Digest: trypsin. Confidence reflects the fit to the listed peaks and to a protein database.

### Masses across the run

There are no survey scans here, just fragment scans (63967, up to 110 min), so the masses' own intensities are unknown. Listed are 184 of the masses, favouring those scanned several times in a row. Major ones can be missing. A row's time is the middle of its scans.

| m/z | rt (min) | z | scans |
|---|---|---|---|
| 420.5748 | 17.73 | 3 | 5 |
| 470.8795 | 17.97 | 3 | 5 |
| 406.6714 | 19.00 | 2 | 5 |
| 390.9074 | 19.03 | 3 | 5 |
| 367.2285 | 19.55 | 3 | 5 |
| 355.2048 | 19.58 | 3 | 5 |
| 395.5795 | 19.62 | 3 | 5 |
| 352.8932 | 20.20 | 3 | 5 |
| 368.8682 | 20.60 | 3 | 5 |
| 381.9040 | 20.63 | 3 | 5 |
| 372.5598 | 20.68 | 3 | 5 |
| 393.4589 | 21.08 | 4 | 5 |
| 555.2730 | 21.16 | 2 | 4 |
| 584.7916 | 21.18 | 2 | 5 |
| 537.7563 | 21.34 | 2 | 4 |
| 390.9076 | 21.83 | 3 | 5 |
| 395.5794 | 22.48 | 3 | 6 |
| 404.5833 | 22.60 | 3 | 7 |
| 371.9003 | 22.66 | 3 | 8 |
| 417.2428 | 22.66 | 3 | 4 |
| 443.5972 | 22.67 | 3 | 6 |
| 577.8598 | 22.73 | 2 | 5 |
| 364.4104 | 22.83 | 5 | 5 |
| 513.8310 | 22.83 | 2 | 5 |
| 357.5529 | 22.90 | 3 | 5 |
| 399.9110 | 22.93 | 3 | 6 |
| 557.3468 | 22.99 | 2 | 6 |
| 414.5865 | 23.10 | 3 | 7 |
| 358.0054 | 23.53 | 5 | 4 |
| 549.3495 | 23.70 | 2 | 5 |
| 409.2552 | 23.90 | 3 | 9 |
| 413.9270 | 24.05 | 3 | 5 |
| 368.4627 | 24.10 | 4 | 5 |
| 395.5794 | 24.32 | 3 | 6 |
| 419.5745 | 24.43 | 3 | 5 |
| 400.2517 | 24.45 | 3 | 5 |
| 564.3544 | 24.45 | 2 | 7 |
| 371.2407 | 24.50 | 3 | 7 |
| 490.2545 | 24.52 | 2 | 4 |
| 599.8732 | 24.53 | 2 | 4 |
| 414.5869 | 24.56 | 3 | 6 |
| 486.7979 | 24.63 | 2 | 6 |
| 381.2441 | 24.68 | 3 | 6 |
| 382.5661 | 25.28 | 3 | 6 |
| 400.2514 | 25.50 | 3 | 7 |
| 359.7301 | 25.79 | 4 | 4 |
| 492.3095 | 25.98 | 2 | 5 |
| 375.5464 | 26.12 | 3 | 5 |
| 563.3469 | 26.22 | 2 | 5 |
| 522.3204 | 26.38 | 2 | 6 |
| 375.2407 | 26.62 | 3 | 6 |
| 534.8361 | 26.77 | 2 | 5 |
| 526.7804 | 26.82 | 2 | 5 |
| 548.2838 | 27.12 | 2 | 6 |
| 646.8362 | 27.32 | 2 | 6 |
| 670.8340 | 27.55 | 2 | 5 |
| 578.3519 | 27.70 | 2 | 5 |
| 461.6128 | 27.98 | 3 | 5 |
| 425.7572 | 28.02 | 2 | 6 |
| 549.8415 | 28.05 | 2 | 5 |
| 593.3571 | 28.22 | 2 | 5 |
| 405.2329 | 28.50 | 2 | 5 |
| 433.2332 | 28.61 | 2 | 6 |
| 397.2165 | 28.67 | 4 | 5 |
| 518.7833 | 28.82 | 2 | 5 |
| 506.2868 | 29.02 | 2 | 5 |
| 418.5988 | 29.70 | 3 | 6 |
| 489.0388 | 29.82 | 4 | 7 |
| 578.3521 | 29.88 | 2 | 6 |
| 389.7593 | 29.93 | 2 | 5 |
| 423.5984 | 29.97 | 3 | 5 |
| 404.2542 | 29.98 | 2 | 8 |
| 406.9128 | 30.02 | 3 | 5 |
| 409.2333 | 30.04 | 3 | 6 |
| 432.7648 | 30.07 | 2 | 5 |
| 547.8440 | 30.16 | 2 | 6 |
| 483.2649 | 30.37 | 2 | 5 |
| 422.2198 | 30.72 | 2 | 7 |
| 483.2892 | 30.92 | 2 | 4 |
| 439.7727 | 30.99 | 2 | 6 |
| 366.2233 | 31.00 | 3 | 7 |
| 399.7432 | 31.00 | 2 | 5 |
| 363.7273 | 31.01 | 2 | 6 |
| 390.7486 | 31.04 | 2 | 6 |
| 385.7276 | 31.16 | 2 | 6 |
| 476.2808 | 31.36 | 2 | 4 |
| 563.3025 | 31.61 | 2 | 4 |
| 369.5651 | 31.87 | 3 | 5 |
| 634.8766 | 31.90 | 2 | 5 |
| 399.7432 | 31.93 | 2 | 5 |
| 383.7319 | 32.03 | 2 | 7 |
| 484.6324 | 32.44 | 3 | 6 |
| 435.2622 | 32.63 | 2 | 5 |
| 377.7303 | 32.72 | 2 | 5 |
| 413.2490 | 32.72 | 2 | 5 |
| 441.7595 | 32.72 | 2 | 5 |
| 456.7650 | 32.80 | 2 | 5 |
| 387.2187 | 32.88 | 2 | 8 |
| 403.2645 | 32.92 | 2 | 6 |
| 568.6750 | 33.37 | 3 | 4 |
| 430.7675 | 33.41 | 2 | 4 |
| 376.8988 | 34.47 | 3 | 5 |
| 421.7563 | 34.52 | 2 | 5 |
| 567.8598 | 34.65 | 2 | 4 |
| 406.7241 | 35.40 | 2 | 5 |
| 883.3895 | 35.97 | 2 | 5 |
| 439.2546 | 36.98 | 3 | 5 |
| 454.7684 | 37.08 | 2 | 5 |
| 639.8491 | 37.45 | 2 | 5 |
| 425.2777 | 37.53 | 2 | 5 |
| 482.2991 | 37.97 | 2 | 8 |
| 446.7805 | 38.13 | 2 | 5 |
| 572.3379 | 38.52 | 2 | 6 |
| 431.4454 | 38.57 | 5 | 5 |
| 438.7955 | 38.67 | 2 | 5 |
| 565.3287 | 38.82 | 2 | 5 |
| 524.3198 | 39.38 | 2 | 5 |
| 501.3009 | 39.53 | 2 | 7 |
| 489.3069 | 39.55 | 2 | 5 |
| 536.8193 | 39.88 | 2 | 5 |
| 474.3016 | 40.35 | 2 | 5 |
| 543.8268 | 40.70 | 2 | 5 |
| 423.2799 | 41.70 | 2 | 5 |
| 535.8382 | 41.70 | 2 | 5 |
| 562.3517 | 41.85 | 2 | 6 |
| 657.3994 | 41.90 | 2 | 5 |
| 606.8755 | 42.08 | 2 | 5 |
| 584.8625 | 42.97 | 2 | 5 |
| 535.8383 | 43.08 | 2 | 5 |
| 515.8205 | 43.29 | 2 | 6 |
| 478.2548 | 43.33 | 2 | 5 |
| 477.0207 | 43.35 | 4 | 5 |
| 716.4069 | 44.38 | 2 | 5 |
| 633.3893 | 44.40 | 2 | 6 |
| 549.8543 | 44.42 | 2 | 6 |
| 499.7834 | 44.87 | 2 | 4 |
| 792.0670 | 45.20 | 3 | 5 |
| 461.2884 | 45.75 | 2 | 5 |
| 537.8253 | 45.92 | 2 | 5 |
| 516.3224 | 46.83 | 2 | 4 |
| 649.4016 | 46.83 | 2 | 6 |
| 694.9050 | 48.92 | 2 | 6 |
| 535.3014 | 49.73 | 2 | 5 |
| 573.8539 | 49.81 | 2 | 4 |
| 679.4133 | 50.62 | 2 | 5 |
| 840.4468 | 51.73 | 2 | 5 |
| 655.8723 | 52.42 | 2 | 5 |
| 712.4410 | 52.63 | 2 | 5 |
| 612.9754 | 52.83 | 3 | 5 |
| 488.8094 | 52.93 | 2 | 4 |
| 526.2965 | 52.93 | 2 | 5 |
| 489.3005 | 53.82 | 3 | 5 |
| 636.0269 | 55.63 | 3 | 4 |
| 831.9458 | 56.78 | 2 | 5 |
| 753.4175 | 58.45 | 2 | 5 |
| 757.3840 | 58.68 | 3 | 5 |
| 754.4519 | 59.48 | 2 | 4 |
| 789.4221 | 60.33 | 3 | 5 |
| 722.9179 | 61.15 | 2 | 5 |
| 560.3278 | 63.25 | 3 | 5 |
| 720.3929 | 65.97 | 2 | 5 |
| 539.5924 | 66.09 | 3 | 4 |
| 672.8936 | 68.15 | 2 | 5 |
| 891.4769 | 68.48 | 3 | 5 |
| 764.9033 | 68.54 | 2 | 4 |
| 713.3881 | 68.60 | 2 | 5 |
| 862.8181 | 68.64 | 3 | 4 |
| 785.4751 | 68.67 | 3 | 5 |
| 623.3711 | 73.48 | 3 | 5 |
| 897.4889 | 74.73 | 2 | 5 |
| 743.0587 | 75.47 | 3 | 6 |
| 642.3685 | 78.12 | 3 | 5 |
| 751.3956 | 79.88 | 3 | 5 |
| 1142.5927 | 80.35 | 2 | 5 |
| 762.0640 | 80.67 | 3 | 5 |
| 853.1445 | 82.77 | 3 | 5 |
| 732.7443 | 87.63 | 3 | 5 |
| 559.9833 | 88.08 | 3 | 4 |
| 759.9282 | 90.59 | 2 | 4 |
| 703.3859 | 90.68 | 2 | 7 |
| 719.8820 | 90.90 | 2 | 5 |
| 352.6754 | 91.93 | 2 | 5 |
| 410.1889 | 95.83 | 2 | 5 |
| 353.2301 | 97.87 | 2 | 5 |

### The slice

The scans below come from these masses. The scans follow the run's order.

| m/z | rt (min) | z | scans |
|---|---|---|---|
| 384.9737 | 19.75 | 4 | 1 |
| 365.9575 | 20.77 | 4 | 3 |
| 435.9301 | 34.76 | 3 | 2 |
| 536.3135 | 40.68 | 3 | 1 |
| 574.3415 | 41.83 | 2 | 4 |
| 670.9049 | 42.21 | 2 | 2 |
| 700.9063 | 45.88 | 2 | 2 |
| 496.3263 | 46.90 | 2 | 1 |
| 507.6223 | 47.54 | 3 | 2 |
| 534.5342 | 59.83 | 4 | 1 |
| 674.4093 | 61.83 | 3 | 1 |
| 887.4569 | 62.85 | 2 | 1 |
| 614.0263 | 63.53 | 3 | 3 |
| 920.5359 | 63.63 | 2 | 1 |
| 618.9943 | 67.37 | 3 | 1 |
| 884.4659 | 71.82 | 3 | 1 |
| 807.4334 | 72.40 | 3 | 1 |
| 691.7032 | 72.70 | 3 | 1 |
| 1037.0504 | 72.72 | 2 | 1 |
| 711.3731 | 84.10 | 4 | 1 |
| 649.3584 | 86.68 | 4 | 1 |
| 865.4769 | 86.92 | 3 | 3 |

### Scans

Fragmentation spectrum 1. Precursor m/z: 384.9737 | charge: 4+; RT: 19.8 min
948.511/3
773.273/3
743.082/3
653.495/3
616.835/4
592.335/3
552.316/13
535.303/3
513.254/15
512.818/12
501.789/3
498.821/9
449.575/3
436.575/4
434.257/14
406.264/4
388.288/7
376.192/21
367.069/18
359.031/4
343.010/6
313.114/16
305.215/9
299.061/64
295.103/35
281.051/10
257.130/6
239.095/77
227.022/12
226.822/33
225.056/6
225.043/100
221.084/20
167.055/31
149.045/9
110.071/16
Putative IDs:
1) [TMTpro]-ETGK[TMTpro]HNSR | 0.99
Peak labels:
m/z 110.071: immonium H
m/z 257.130: y4^2
m/z 305.215: whole tag
m/z 376.192: y3
m/z 406.264: a1
m/z 434.257: b1
m/z 501.789: y6^2
m/z 512.818: b4^2
m/z 513.254: y4
m/z 535.303: b2
m/z 552.316: y7^2

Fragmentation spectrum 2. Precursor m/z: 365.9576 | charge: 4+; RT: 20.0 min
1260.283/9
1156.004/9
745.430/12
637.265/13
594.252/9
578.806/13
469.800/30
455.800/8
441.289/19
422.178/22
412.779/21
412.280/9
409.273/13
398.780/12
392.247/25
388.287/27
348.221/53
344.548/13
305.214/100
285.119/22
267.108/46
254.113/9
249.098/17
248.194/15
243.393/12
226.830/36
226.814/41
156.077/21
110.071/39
Putative IDs:
1) [TMTpro]-SK[TMTpro]GGTHEH | 0.99
Peak labels:
m/z 110.071: immonium H
m/z 156.077: y1
m/z 267.108: y2-H2O
m/z 285.119: y2
m/z 305.214: whole tag
m/z 392.247: b1
m/z 412.779: b2^2
m/z 422.178: y3
m/z 441.289: b3^2
m/z 469.800: b4^2
m/z 637.265: y6

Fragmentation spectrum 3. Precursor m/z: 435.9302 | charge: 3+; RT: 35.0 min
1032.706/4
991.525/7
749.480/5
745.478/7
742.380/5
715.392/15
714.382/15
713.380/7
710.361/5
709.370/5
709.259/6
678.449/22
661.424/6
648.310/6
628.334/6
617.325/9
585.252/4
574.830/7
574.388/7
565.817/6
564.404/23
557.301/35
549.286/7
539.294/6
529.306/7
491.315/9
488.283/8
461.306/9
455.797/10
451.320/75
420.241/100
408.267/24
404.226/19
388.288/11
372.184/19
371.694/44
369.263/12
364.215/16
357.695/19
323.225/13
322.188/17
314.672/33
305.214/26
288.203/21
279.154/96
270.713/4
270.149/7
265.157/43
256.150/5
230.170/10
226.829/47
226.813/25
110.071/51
Putative IDs: none found

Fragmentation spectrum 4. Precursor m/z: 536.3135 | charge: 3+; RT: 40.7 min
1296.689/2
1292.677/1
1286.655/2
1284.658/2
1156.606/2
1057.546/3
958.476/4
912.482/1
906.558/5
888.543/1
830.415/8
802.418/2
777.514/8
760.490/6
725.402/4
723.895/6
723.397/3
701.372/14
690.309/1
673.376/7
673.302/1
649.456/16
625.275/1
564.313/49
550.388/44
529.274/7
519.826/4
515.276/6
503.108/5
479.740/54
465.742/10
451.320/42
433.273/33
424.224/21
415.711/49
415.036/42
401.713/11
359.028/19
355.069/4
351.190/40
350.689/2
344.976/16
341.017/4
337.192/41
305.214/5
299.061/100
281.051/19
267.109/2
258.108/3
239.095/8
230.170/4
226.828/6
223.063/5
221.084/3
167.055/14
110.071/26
Putative IDs:
1) [TMTpro]-QMHEQVVK[TMTpro] | 0.99
Peak labels:
m/z 110.071: immonium H
m/z 258.108: internal EQ
m/z 267.109: internal HE
m/z 305.214: whole tag
m/z 351.190: b3^2
m/z 415.711: b4^2
m/z 433.273: b1
m/z 451.320: y1
m/z 479.740: b5^2
m/z 529.274: b6^2
m/z 550.388: y2
m/z 564.313: b2
m/z 649.456: y3
m/z 673.376: a3
m/z 701.372: b3
m/z 760.490: y4-NH3
m/z 777.514: y4
m/z 802.418: a4
m/z 830.415: b4
m/z 888.543: y5-H2O
m/z 906.558: y5
m/z 958.476: b5
m/z 1057.546: b6
m/z 1156.606: b7

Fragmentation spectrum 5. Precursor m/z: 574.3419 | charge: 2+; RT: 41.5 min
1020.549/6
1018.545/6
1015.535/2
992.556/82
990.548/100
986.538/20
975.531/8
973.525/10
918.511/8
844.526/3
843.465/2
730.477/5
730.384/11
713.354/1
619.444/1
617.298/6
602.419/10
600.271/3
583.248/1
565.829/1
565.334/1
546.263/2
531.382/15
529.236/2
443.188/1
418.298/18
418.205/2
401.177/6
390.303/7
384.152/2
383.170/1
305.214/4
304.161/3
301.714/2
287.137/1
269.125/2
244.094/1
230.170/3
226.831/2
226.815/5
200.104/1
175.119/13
Putative IDs:
1) [TMTpro]-IIAQNER | 0.99
Peak labels:
m/z 175.119: y1
m/z 287.137: y2-NH3
m/z 304.161: y2
m/z 305.214: whole tag
m/z 390.303: a1
m/z 401.177: y3-NH3
m/z 418.205: y3
m/z 418.298: b1
m/z 443.188: internal AQNE
m/z 529.236: y4-NH3
m/z 531.382: b2
m/z 546.263: y4
m/z 565.334: precursor-H2O^2
m/z 565.829: precursor-NH3^2
m/z 600.271: y5-NH3
m/z 602.419: b3
m/z 617.298: y5
m/z 713.354: y6-NH3
m/z 730.384: y6
m/z 730.477: b4
m/z 844.526: b5

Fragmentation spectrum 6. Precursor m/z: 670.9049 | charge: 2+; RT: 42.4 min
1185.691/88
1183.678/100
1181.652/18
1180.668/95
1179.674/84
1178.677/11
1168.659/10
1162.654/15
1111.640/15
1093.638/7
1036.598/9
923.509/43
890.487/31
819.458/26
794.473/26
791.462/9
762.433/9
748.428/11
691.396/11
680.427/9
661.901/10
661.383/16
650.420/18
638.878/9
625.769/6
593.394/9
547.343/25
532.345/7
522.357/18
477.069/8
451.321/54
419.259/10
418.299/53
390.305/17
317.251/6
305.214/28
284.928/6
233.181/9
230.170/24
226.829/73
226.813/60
Putative IDs:
1) [TMTpro]-IENSAAK[TMTpro] | 0.95
Peak labels:
m/z 305.214: whole tag
m/z 390.305: a1
m/z 418.299: b1
m/z 451.321: y1
m/z 522.357: y2
m/z 547.343: b2
m/z 593.394: y3
m/z 661.383: b3
m/z 661.901: precursor-H2O^2
m/z 680.427: y4
m/z 791.462: a5
m/z 794.473: y5
m/z 819.458: b5
m/z 890.487: b6
m/z 923.509: y6

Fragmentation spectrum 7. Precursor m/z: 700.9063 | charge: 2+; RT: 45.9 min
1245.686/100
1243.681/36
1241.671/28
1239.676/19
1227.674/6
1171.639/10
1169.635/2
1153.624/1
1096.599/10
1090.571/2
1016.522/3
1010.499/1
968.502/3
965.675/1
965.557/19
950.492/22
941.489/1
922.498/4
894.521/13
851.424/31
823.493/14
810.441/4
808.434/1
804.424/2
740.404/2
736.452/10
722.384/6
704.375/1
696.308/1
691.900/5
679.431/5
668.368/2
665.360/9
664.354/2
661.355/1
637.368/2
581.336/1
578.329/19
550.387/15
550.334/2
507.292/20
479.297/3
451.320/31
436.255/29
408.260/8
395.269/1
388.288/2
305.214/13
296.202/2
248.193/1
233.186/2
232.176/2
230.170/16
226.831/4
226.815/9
Putative IDs:
1) [TMTpro]-SWSGEVK[TMTpro] | 0.30
2) something else | 0.70
Peak labels:
m/z 305.214: whole tag
m/z 451.320: y1
m/z 550.334: a2
m/z 550.387: y2
m/z 578.329: b2
m/z 637.368: a3
m/z 665.360: b3
m/z 679.431: y3
m/z 691.900: precursor-H2O^2
m/z 704.375: b4-H2O
m/z 722.384: b4
m/z 736.452: y4
m/z 823.493: y5
m/z 851.424: b5
m/z 922.498: a6
m/z 950.492: b6

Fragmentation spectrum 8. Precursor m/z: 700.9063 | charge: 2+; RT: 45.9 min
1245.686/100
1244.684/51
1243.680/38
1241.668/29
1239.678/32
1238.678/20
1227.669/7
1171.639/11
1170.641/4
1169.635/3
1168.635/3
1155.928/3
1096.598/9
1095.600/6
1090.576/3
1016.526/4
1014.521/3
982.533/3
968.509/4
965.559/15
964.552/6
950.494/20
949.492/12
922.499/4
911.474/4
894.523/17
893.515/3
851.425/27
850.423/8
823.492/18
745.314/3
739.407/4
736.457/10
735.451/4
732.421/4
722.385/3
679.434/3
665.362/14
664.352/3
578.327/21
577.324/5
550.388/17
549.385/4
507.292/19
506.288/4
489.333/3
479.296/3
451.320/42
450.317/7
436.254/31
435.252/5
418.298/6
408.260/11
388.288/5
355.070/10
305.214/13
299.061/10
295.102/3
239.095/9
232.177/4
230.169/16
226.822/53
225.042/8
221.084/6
Putative IDs:
1) [TMTpro]-SWSEGVK[TMTpro] | 0.25
2) [TMTpro]-SWSGEVK[TMTpro] | 0.05
3) something else | 0.70
Two adjacent residues could be the other way round.
Peak labels, taking the likeliest candidate:
m/z 305.214: whole tag
m/z 451.320: y1
m/z 550.388: y2
m/z 578.327: b2
m/z 665.362: b3
m/z 736.457: y4
m/z 823.492: y5
m/z 851.425: b5
m/z 922.499: a6
m/z 950.494: b6

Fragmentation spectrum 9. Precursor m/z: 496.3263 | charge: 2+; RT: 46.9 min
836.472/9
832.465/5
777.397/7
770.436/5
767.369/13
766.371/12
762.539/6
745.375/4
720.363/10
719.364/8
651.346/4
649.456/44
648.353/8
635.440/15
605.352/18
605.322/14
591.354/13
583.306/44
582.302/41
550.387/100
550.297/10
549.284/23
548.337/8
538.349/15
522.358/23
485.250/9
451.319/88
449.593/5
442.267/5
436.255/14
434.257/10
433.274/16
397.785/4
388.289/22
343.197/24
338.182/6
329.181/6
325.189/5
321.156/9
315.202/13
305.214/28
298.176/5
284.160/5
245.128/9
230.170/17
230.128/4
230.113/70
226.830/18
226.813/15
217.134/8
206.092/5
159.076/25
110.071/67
Putative IDs:
1) SAALVVK[TMTpro] | 0.98
Peak labels:
m/z 159.076: b2
m/z 230.113: b3
m/z 305.214: whole tag
m/z 315.202: a4
m/z 325.189: b4-H2O
m/z 343.197: b4
m/z 442.267: b5
m/z 451.319: y1
m/z 550.387: y2
m/z 649.456: y3
m/z 762.539: y4

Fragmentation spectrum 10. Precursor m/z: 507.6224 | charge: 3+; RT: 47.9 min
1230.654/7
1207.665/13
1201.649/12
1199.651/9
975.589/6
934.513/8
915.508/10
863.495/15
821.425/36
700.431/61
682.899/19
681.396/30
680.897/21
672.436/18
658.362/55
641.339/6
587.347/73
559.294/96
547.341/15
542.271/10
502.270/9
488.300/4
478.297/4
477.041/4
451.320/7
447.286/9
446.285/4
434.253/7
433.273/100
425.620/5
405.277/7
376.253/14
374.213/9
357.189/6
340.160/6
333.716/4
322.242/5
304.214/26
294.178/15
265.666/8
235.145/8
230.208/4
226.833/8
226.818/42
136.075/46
Putative IDs:
1) [TMTpro]-QPGLYVGQQAR | 0.99
Peak labels:
m/z 136.075: immonium Y
m/z 357.189: y3-NH3
m/z 374.213: y3
m/z 405.277: a1
m/z 433.273: b1
m/z 502.270: y4
m/z 542.271: y5-NH3
m/z 559.294: y5
m/z 587.347: b3
m/z 641.339: y6-NH3
m/z 658.362: y6
m/z 672.436: a4
m/z 700.431: b4
m/z 821.425: y7
m/z 863.495: b5
m/z 934.513: y8

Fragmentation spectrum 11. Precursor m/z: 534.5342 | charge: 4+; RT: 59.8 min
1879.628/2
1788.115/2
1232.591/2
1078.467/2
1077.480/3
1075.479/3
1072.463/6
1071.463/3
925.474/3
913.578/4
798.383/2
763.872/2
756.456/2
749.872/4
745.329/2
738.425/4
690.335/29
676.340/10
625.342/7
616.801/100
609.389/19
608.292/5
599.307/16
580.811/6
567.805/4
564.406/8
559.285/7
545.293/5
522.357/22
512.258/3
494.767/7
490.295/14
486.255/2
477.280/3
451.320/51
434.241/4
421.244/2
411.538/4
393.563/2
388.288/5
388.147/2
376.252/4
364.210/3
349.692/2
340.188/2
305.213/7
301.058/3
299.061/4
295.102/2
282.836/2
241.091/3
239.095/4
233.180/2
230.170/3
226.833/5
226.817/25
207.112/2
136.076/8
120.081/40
Putative IDs:
1) [TMTpro]-RHEFNEDFFSAK[TMTpro] | 0.99
Peak labels:
m/z 120.081: immonium F
m/z 305.213: whole tag
m/z 364.210: b3^2
m/z 411.538: b7^3
m/z 451.320: y1
m/z 486.255: b5-NH3^2
m/z 494.767: b5^2
m/z 522.357: y2
m/z 559.285: b6^2
m/z 608.292: b7-NH3^2
m/z 609.389: y3
m/z 616.801: b7^2
m/z 690.335: b8^2
m/z 756.456: y4
m/z 763.872: b9^2
m/z 798.383: b10-H2O^2
m/z 1232.591: b7

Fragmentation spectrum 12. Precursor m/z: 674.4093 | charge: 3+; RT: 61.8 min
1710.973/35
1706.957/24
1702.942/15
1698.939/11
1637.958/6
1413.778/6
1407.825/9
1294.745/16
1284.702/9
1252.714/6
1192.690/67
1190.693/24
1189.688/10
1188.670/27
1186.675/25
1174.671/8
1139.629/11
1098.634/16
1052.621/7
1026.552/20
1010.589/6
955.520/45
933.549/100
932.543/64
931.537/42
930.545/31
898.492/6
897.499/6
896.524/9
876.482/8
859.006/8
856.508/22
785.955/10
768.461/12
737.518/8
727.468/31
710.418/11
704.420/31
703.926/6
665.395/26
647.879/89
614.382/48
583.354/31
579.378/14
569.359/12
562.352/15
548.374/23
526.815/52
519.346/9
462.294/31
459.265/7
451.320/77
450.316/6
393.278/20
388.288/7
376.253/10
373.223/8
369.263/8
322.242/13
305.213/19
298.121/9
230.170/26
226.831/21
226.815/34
Putative IDs:
1) [TMTpro]-K[TMTpro]ADEIQ[Deamidated]IYK[TMTpro] | 0.99
Peak labels:
m/z 305.213: whole tag
m/z 369.263: b1^2
m/z 451.320: y1
m/z 462.294: b3^2
m/z 526.815: b4^2
m/z 583.354: b5^2
m/z 614.382: y2
m/z 647.879: b6^2
m/z 704.420: b7^2
m/z 727.468: y3
m/z 737.518: b1
m/z 785.955: b8^2
m/z 856.508: y4
m/z 1052.621: b4
m/z 1098.634: y6
m/z 1284.702: y8
m/z 1294.745: b6
m/z 1407.825: b7

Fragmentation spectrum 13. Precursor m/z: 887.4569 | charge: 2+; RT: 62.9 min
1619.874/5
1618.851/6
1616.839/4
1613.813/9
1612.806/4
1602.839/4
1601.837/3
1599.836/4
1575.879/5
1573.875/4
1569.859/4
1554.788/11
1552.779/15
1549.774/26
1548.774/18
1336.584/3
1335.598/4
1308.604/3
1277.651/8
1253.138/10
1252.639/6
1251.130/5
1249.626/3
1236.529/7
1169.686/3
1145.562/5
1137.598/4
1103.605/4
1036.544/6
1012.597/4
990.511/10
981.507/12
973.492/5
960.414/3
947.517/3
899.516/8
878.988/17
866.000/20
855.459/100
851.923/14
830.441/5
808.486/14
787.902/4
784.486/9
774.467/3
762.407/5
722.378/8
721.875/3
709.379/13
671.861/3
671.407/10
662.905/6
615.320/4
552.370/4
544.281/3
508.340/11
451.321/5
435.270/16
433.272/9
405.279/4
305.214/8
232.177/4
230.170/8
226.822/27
Putative IDs:
1) [TMTpro]-QGM[Oxidation]TQISTGDLFR | 0.90
Peak labels:
m/z 305.214: whole tag
m/z 405.279: a1
m/z 433.272: b1
m/z 435.270: y3
m/z 855.459: precursor-CH4SO^2
m/z 1036.544: y9
m/z 1103.605: b8-CH4SO
m/z 1137.598: y10
m/z 1277.651: y12-CH4SO

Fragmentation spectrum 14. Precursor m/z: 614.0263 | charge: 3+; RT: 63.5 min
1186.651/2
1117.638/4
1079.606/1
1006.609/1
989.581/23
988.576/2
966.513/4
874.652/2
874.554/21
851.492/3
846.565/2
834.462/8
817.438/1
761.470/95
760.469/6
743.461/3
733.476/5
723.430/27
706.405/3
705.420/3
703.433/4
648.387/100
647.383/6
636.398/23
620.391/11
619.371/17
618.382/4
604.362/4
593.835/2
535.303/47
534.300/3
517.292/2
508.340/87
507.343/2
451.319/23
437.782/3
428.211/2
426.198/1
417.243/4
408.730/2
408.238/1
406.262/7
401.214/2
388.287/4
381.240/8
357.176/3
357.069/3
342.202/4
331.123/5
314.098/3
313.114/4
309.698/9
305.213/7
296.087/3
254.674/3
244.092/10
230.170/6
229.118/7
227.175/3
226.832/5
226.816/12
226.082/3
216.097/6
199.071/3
Putative IDs:
1) [TMTpro]-TEILLDQSQGK[TMTpro] | 0.99
Peak labels:
m/z 216.097: internal QS
m/z 227.175: internal IL
m/z 229.118: internal LD
m/z 244.092: internal DQ
m/z 254.674: y2^2
m/z 305.213: whole tag
m/z 313.114: internal DQS-H2O
m/z 331.123: internal DQS
m/z 342.202: internal LLD
m/z 357.176: internal LDQ
m/z 406.262: b1
m/z 417.243: y5-H2O^2
m/z 451.319: y1
m/z 508.340: y2
m/z 517.292: b2-H2O
m/z 535.303: b2
m/z 619.371: y3-NH3
m/z 620.391: a3
m/z 636.398: y3
m/z 648.387: b3
m/z 705.420: y4-H2O
m/z 706.405: y4-NH3
m/z 723.430: y4
m/z 733.476: a4
m/z 743.461: b4-H2O
m/z 761.470: b4
m/z 834.462: y5-NH3
m/z 846.565: a5
m/z 851.492: y5
m/z 874.554: b5
m/z 966.513: y6
m/z 989.581: b6
m/z 1079.606: y7
m/z 1117.638: b7
m/z 1186.651: b8-H2O

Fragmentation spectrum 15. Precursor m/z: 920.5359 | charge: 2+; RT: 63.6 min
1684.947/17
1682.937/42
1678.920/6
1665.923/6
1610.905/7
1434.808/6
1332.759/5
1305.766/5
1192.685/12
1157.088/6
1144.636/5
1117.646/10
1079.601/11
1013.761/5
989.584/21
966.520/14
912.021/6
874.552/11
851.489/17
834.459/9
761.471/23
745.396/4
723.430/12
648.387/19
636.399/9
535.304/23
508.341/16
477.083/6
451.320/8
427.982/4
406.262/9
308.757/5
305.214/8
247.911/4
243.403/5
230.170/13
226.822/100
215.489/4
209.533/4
The same neutral mass as scan 14, at another charge and at about the same time. Recurring here: scan 14's b7, y1, y2, y3, y4, y5, y6 and y7.
Putative IDs:
1) [TMTpro]-TEILLDQSQGK[TMTpro] | 0.99
Peak labels:
m/z 305.214: whole tag
m/z 406.262: b1
m/z 451.320: y1
m/z 508.341: y2
m/z 535.304: b2
m/z 636.399: y3
m/z 648.387: b3
m/z 723.430: y4
m/z 761.471: b4
m/z 834.459: y5-NH3
m/z 851.489: y5
m/z 874.552: b5
m/z 912.021: precursor-NH3^2
m/z 966.520: y6
m/z 989.584: b6
m/z 1079.601: y7
m/z 1117.646: b7
m/z 1192.685: y8
m/z 1305.766: y9
m/z 1434.808: y10

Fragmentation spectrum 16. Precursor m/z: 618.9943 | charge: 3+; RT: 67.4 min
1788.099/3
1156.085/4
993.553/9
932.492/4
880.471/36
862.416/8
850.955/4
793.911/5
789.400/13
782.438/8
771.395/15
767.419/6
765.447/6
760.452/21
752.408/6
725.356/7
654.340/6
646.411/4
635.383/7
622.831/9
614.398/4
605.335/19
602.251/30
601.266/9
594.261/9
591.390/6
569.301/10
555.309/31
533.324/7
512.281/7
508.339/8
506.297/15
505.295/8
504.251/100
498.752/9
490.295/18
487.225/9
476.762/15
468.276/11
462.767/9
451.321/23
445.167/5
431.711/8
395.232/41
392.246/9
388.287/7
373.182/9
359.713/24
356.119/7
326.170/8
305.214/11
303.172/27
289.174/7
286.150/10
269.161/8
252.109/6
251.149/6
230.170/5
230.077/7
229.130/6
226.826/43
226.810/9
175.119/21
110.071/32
Putative IDs: no confident match

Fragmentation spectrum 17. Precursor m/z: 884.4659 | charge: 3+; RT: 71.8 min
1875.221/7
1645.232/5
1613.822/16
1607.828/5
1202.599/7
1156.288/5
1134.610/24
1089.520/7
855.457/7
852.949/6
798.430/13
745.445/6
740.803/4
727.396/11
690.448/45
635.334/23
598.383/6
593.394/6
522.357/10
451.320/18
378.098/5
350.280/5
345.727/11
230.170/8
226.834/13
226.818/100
Putative IDs:
1) [TMTpro]-YSTAAGM[Oxidation]SIGIDDM[Oxidation]VIPAAK[TMTpro] | 0.90
Peak labels:
m/z 345.727: y4^2
m/z 378.098: internal DDM[Oxidation]
m/z 451.320: y1
m/z 522.357: y2
m/z 593.394: y3
m/z 690.448: y4
m/z 727.396: b4
m/z 798.430: b5
m/z 855.457: b6
m/z 1089.520: b8
m/z 1202.599: b9

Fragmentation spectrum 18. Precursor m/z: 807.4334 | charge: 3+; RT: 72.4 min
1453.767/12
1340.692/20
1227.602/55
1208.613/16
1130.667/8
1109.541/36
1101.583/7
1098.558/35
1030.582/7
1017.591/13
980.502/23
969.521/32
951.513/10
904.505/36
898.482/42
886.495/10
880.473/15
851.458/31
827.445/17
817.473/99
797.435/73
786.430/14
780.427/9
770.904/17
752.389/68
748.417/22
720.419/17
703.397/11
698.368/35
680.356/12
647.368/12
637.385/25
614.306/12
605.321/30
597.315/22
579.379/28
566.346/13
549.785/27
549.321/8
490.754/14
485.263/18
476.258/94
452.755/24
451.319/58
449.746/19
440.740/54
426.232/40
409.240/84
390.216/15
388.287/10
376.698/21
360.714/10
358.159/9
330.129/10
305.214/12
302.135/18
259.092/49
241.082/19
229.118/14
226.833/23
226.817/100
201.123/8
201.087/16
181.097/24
Putative IDs:
1) [TMTpro]-YETVTAQELLSPM[Oxidation]ADK[TMTpro] | 0.95
Peak labels:
m/z 305.214: whole tag
m/z 451.319: y1
m/z 549.321: y2-NH3
m/z 566.346: y2
m/z 597.315: b2
m/z 637.385: y3
m/z 680.356: b3-H2O
m/z 698.368: b3
m/z 720.419: y4-CH4SO
m/z 797.435: b4
m/z 817.473: y5-CH4SO
m/z 880.473: b5-H2O
m/z 898.482: b5
m/z 904.505: y6-CH4SO
m/z 951.513: b6-H2O
m/z 969.521: b6
m/z 1017.591: y7-CH4SO
m/z 1130.667: y8-CH4SO
m/z 1208.613: b8-H2O
Likely interfering peptide: [TMTpro]-DANFVEEVEEE, charge 2, m/z 807.38; its peaks: b3 605.321, b4 752.389, b5 851.458, b6 980.502, b7 1109.541

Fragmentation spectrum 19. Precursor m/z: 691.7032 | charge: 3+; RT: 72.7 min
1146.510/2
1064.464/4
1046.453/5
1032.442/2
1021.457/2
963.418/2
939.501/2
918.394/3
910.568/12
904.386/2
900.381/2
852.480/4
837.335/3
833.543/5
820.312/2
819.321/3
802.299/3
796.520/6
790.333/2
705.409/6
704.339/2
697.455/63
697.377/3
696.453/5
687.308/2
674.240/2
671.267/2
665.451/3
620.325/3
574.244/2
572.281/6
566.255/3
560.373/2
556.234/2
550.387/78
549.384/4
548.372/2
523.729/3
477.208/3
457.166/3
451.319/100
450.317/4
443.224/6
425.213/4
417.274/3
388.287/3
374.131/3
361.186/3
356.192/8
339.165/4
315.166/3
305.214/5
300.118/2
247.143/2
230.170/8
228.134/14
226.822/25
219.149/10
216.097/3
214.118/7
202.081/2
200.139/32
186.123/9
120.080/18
Putative IDs:
1) NIQSFNSGDTVNVFVK[TMTpro] | 0.99
Peak labels:
m/z 120.080: immonium F
m/z 186.123: internal VN-CO
m/z 200.139: a2
m/z 202.081: internal NS
m/z 214.118: internal VN
m/z 216.097: internal QS
m/z 219.149: internal VF-CO
m/z 228.134: b2
m/z 247.143: internal VF
m/z 305.214: whole tag
m/z 315.166: internal TVN
m/z 339.165: b3-NH3
m/z 356.192: b3
m/z 361.186: internal NVF
m/z 374.131: internal NSGD
m/z 425.213: b4-H2O
m/z 443.224: b4
m/z 451.319: y1
m/z 477.208: internal QSFN
m/z 550.387: y2
m/z 572.281: b5-H2O
m/z 687.308: b6-NH3
m/z 697.455: y3
m/z 704.339: b6
m/z 796.520: y4
m/z 910.568: y5
m/z 963.418: b9
m/z 1046.453: b10-H2O
m/z 1064.464: b10
m/z 1146.510: b11-NH3

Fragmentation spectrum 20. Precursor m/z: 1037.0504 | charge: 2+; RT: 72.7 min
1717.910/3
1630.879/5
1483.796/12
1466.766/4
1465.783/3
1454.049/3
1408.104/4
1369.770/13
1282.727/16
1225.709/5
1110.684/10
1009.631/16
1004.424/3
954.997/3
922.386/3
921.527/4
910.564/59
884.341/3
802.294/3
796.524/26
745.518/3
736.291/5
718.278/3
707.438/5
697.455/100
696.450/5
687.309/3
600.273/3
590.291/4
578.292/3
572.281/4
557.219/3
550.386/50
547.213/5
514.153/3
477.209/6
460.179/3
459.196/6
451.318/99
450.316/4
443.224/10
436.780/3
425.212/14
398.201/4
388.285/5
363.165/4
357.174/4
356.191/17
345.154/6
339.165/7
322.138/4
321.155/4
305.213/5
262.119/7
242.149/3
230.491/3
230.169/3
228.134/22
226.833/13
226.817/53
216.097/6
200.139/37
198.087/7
The same neutral mass as scan 19, at another charge and at about the same time. Recurring here: that scan's b2, b3, b4, y1, y2, y3, y4 and y5.
Putative IDs:
1) NIQSFNSGDTVNVFVK[TMTpro] | 0.99
Peak labels:
m/z 198.087: internal QS-H2O
m/z 200.139: a2
m/z 216.097: internal QS
m/z 228.134: b2
m/z 242.149: internal IQ
m/z 262.119: internal FN
m/z 305.213: whole tag
m/z 339.165: b3-NH3
m/z 345.154: internal QSF-H2O
m/z 356.191: b3
m/z 363.165: internal QSF
m/z 425.212: b4-H2O
m/z 443.224: b4
m/z 451.318: y1
m/z 477.209: internal QSFN
m/z 550.386: y2
m/z 572.281: b5-H2O
m/z 590.291: b5
m/z 687.309: b6-NH3
m/z 697.455: y3
m/z 796.524: y4
m/z 910.564: y5
m/z 1009.631: y6
m/z 1110.684: y7
m/z 1225.709: y8
m/z 1282.727: y9
m/z 1369.770: y10
m/z 1465.783: y11-H2O
m/z 1466.766: y11-NH3
m/z 1483.796: y11
m/z 1630.879: y12
m/z 1717.910: y13

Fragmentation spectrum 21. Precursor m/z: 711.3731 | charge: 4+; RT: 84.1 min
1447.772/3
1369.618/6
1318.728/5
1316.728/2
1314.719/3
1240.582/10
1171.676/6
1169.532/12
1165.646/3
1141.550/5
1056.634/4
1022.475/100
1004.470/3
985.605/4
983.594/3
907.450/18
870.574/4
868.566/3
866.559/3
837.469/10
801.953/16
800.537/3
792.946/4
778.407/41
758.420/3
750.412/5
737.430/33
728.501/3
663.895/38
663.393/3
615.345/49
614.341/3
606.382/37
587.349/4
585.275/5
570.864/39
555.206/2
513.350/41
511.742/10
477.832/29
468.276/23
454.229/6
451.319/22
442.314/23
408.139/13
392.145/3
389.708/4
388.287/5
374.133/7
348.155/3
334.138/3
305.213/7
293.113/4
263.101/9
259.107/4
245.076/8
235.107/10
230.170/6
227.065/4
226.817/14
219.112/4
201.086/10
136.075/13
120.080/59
Putative IDs:
1) [TMTpro]-YFYEDFAEFDADAAK[TMTpro]K[TMTpro] | 0.99
Peak labels:
m/z 120.080: immonium F
m/z 136.075: immonium Y
m/z 201.086: internal AE
m/z 219.112: internal FA
m/z 227.065: internal ED-H2O
m/z 235.107: internal DF-CO
m/z 245.076: internal ED
m/z 263.101: internal DF
m/z 293.113: internal YE
m/z 305.213: whole tag
m/z 334.138: internal DFA
m/z 348.155: internal FAE
m/z 374.133: internal EDF-H2O
m/z 392.145: internal EDF
m/z 408.139: internal YED
m/z 442.314: y2^2
m/z 451.319: y1
m/z 468.276: b1
m/z 477.832: y3^2
m/z 513.350: y4^2
m/z 555.206: internal FYED
m/z 570.864: y5^2
m/z 587.349: a2
m/z 606.382: y6^2
m/z 615.345: b2
m/z 663.895: y7^2
m/z 737.430: y8^2
m/z 750.412: a3
m/z 778.407: b3
m/z 792.946: y9-H2O^2
m/z 801.953: y9^2
m/z 837.469: y10^2
m/z 907.450: b4
m/z 1004.470: b5-H2O
m/z 1022.475: b5
m/z 1240.582: b7
m/z 1369.618: b8

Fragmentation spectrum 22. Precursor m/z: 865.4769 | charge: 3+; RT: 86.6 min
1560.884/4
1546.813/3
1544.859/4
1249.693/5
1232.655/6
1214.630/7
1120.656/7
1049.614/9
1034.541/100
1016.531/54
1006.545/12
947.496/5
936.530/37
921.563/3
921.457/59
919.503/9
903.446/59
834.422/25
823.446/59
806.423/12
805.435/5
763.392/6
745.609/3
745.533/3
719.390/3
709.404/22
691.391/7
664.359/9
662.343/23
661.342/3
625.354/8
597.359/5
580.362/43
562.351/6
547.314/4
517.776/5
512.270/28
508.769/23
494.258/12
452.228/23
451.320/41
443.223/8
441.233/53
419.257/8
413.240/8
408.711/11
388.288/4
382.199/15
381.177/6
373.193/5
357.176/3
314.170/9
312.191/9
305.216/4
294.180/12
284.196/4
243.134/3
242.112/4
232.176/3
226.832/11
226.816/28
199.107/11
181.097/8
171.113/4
Putative IDs:
1) [TMTpro]-NAGDTASIPTIEAILNEEK[TMTpro] | 0.99
Peak labels:
m/z 171.113: internal PT-CO
m/z 181.097: internal PT-H2O
m/z 199.107: internal PT
m/z 243.134: internal IE
m/z 294.180: internal IPT-H2O
m/z 305.216: whole tag
m/z 312.191: internal IPT
m/z 314.170: internal IEA
m/z 357.176: internal LNE
m/z 419.257: b1
m/z 441.233: internal PTIE
m/z 451.320: y1
m/z 512.270: internal PTIEA
m/z 547.314: b3
m/z 562.351: y2-H2O
m/z 580.362: y2
m/z 625.354: y8^2
m/z 662.343: b4
m/z 691.391: y3-H2O
m/z 709.404: y3
m/z 763.392: b5
m/z 805.435: y4-H2O
m/z 806.423: y4-NH3
m/z 823.446: y4
m/z 834.422: b6
m/z 903.446: b7-H2O
m/z 919.503: y5-NH3
m/z 921.457: b7
m/z 936.530: y5
m/z 1006.545: a8
m/z 1016.531: b8-H2O
m/z 1034.541: b8
m/z 1049.614: y6
m/z 1120.656: y7
m/z 1214.630: b10-H2O
m/z 1249.693: y8
m/z 1560.884: y11

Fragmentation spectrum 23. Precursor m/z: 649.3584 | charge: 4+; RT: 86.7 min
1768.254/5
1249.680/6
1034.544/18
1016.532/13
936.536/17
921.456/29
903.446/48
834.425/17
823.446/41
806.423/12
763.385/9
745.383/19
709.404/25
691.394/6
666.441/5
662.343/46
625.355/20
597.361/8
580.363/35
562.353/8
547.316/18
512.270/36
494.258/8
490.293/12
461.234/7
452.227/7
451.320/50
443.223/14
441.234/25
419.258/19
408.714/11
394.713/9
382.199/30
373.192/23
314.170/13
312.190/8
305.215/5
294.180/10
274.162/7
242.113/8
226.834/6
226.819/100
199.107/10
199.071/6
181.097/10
The same neutral mass as scan 22, in a different charge state and at about the same time. The peaks in common include scan 22's b8, y1, y2, y3, y4, y5, y8 and y8^2.
Putative IDs:
1) [TMTpro]-NAGDTASIPTIEAILNEEK[TMTpro] | 0.99
Peak labels:
m/z 181.097: internal PT-H2O
m/z 199.107: internal PT
m/z 294.180: internal IPT-H2O
m/z 305.215: whole tag
m/z 312.190: internal IPT
m/z 314.170: internal IEA
m/z 419.258: b1
m/z 441.234: internal PTIE
m/z 451.320: y1
m/z 490.293: b2
m/z 512.270: internal PTIEA
m/z 547.316: b3
m/z 562.353: y2-H2O
m/z 580.363: y2
m/z 625.355: y8^2
m/z 662.343: b4
m/z 691.394: y3-H2O
m/z 709.404: y3
m/z 745.383: b5-H2O
m/z 763.385: b5
m/z 806.423: y4-NH3
m/z 823.446: y4
m/z 834.425: b6
m/z 903.446: b7-H2O
m/z 921.456: b7
m/z 936.536: y5
m/z 1016.532: b8-H2O
m/z 1034.544: b8
m/z 1249.680: y8

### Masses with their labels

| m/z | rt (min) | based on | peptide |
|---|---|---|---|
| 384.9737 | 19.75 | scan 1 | [TMTpro]-ETGK[TMTpro]HNSR |
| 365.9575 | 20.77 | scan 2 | [TMTpro]-SK[TMTpro]GGTHEH |
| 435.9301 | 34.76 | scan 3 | not assigned |
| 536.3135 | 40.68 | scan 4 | [TMTpro]-QMHEQVVK[TMTpro] |
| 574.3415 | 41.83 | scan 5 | [TMTpro]-IIAQNER |
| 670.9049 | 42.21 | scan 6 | [TMTpro]-IENSAAK[TMTpro] |
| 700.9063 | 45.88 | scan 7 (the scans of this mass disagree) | [TMTpro]-SWSGEVK[TMTpro] (only a guess) |
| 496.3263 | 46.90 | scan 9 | SAALVVK[TMTpro] |
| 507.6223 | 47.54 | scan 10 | [TMTpro]-QPGLYVGQQAR |
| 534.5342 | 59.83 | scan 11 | [TMTpro]-RHEFNEDFFSAK[TMTpro] |
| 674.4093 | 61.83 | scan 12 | [TMTpro]-K[TMTpro]ADEIQ[Deamidated]IYK[TMTpro] |
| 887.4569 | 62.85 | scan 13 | [TMTpro]-QGM[Oxidation]TQISTGDLFR |
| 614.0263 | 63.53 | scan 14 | [TMTpro]-TEILLDQSQGK[TMTpro] |
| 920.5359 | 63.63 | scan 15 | [TMTpro]-TEILLDQSQGK[TMTpro] |
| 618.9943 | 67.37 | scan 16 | not assigned |
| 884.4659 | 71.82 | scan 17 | [TMTpro]-YSTAAGM[Oxidation]SIGIDDM[Oxidation]VIPAAK[TMTpro] |
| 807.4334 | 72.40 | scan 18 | [TMTpro]-YETVTAQELLSPM[Oxidation]ADK[TMTpro] |
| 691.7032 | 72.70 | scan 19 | NIQSFNSGDTVNVFVK[TMTpro] |
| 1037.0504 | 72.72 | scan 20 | NIQSFNSGDTVNVFVK[TMTpro] |
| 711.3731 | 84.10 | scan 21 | [TMTpro]-YFYEDFAEFDADAAK[TMTpro]K[TMTpro] |
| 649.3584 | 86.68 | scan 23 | [TMTpro]-NAGDTASIPTIEAILNEEK[TMTpro] |
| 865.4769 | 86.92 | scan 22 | [TMTpro]-NAGDTASIPTIEAILNEEK[TMTpro] |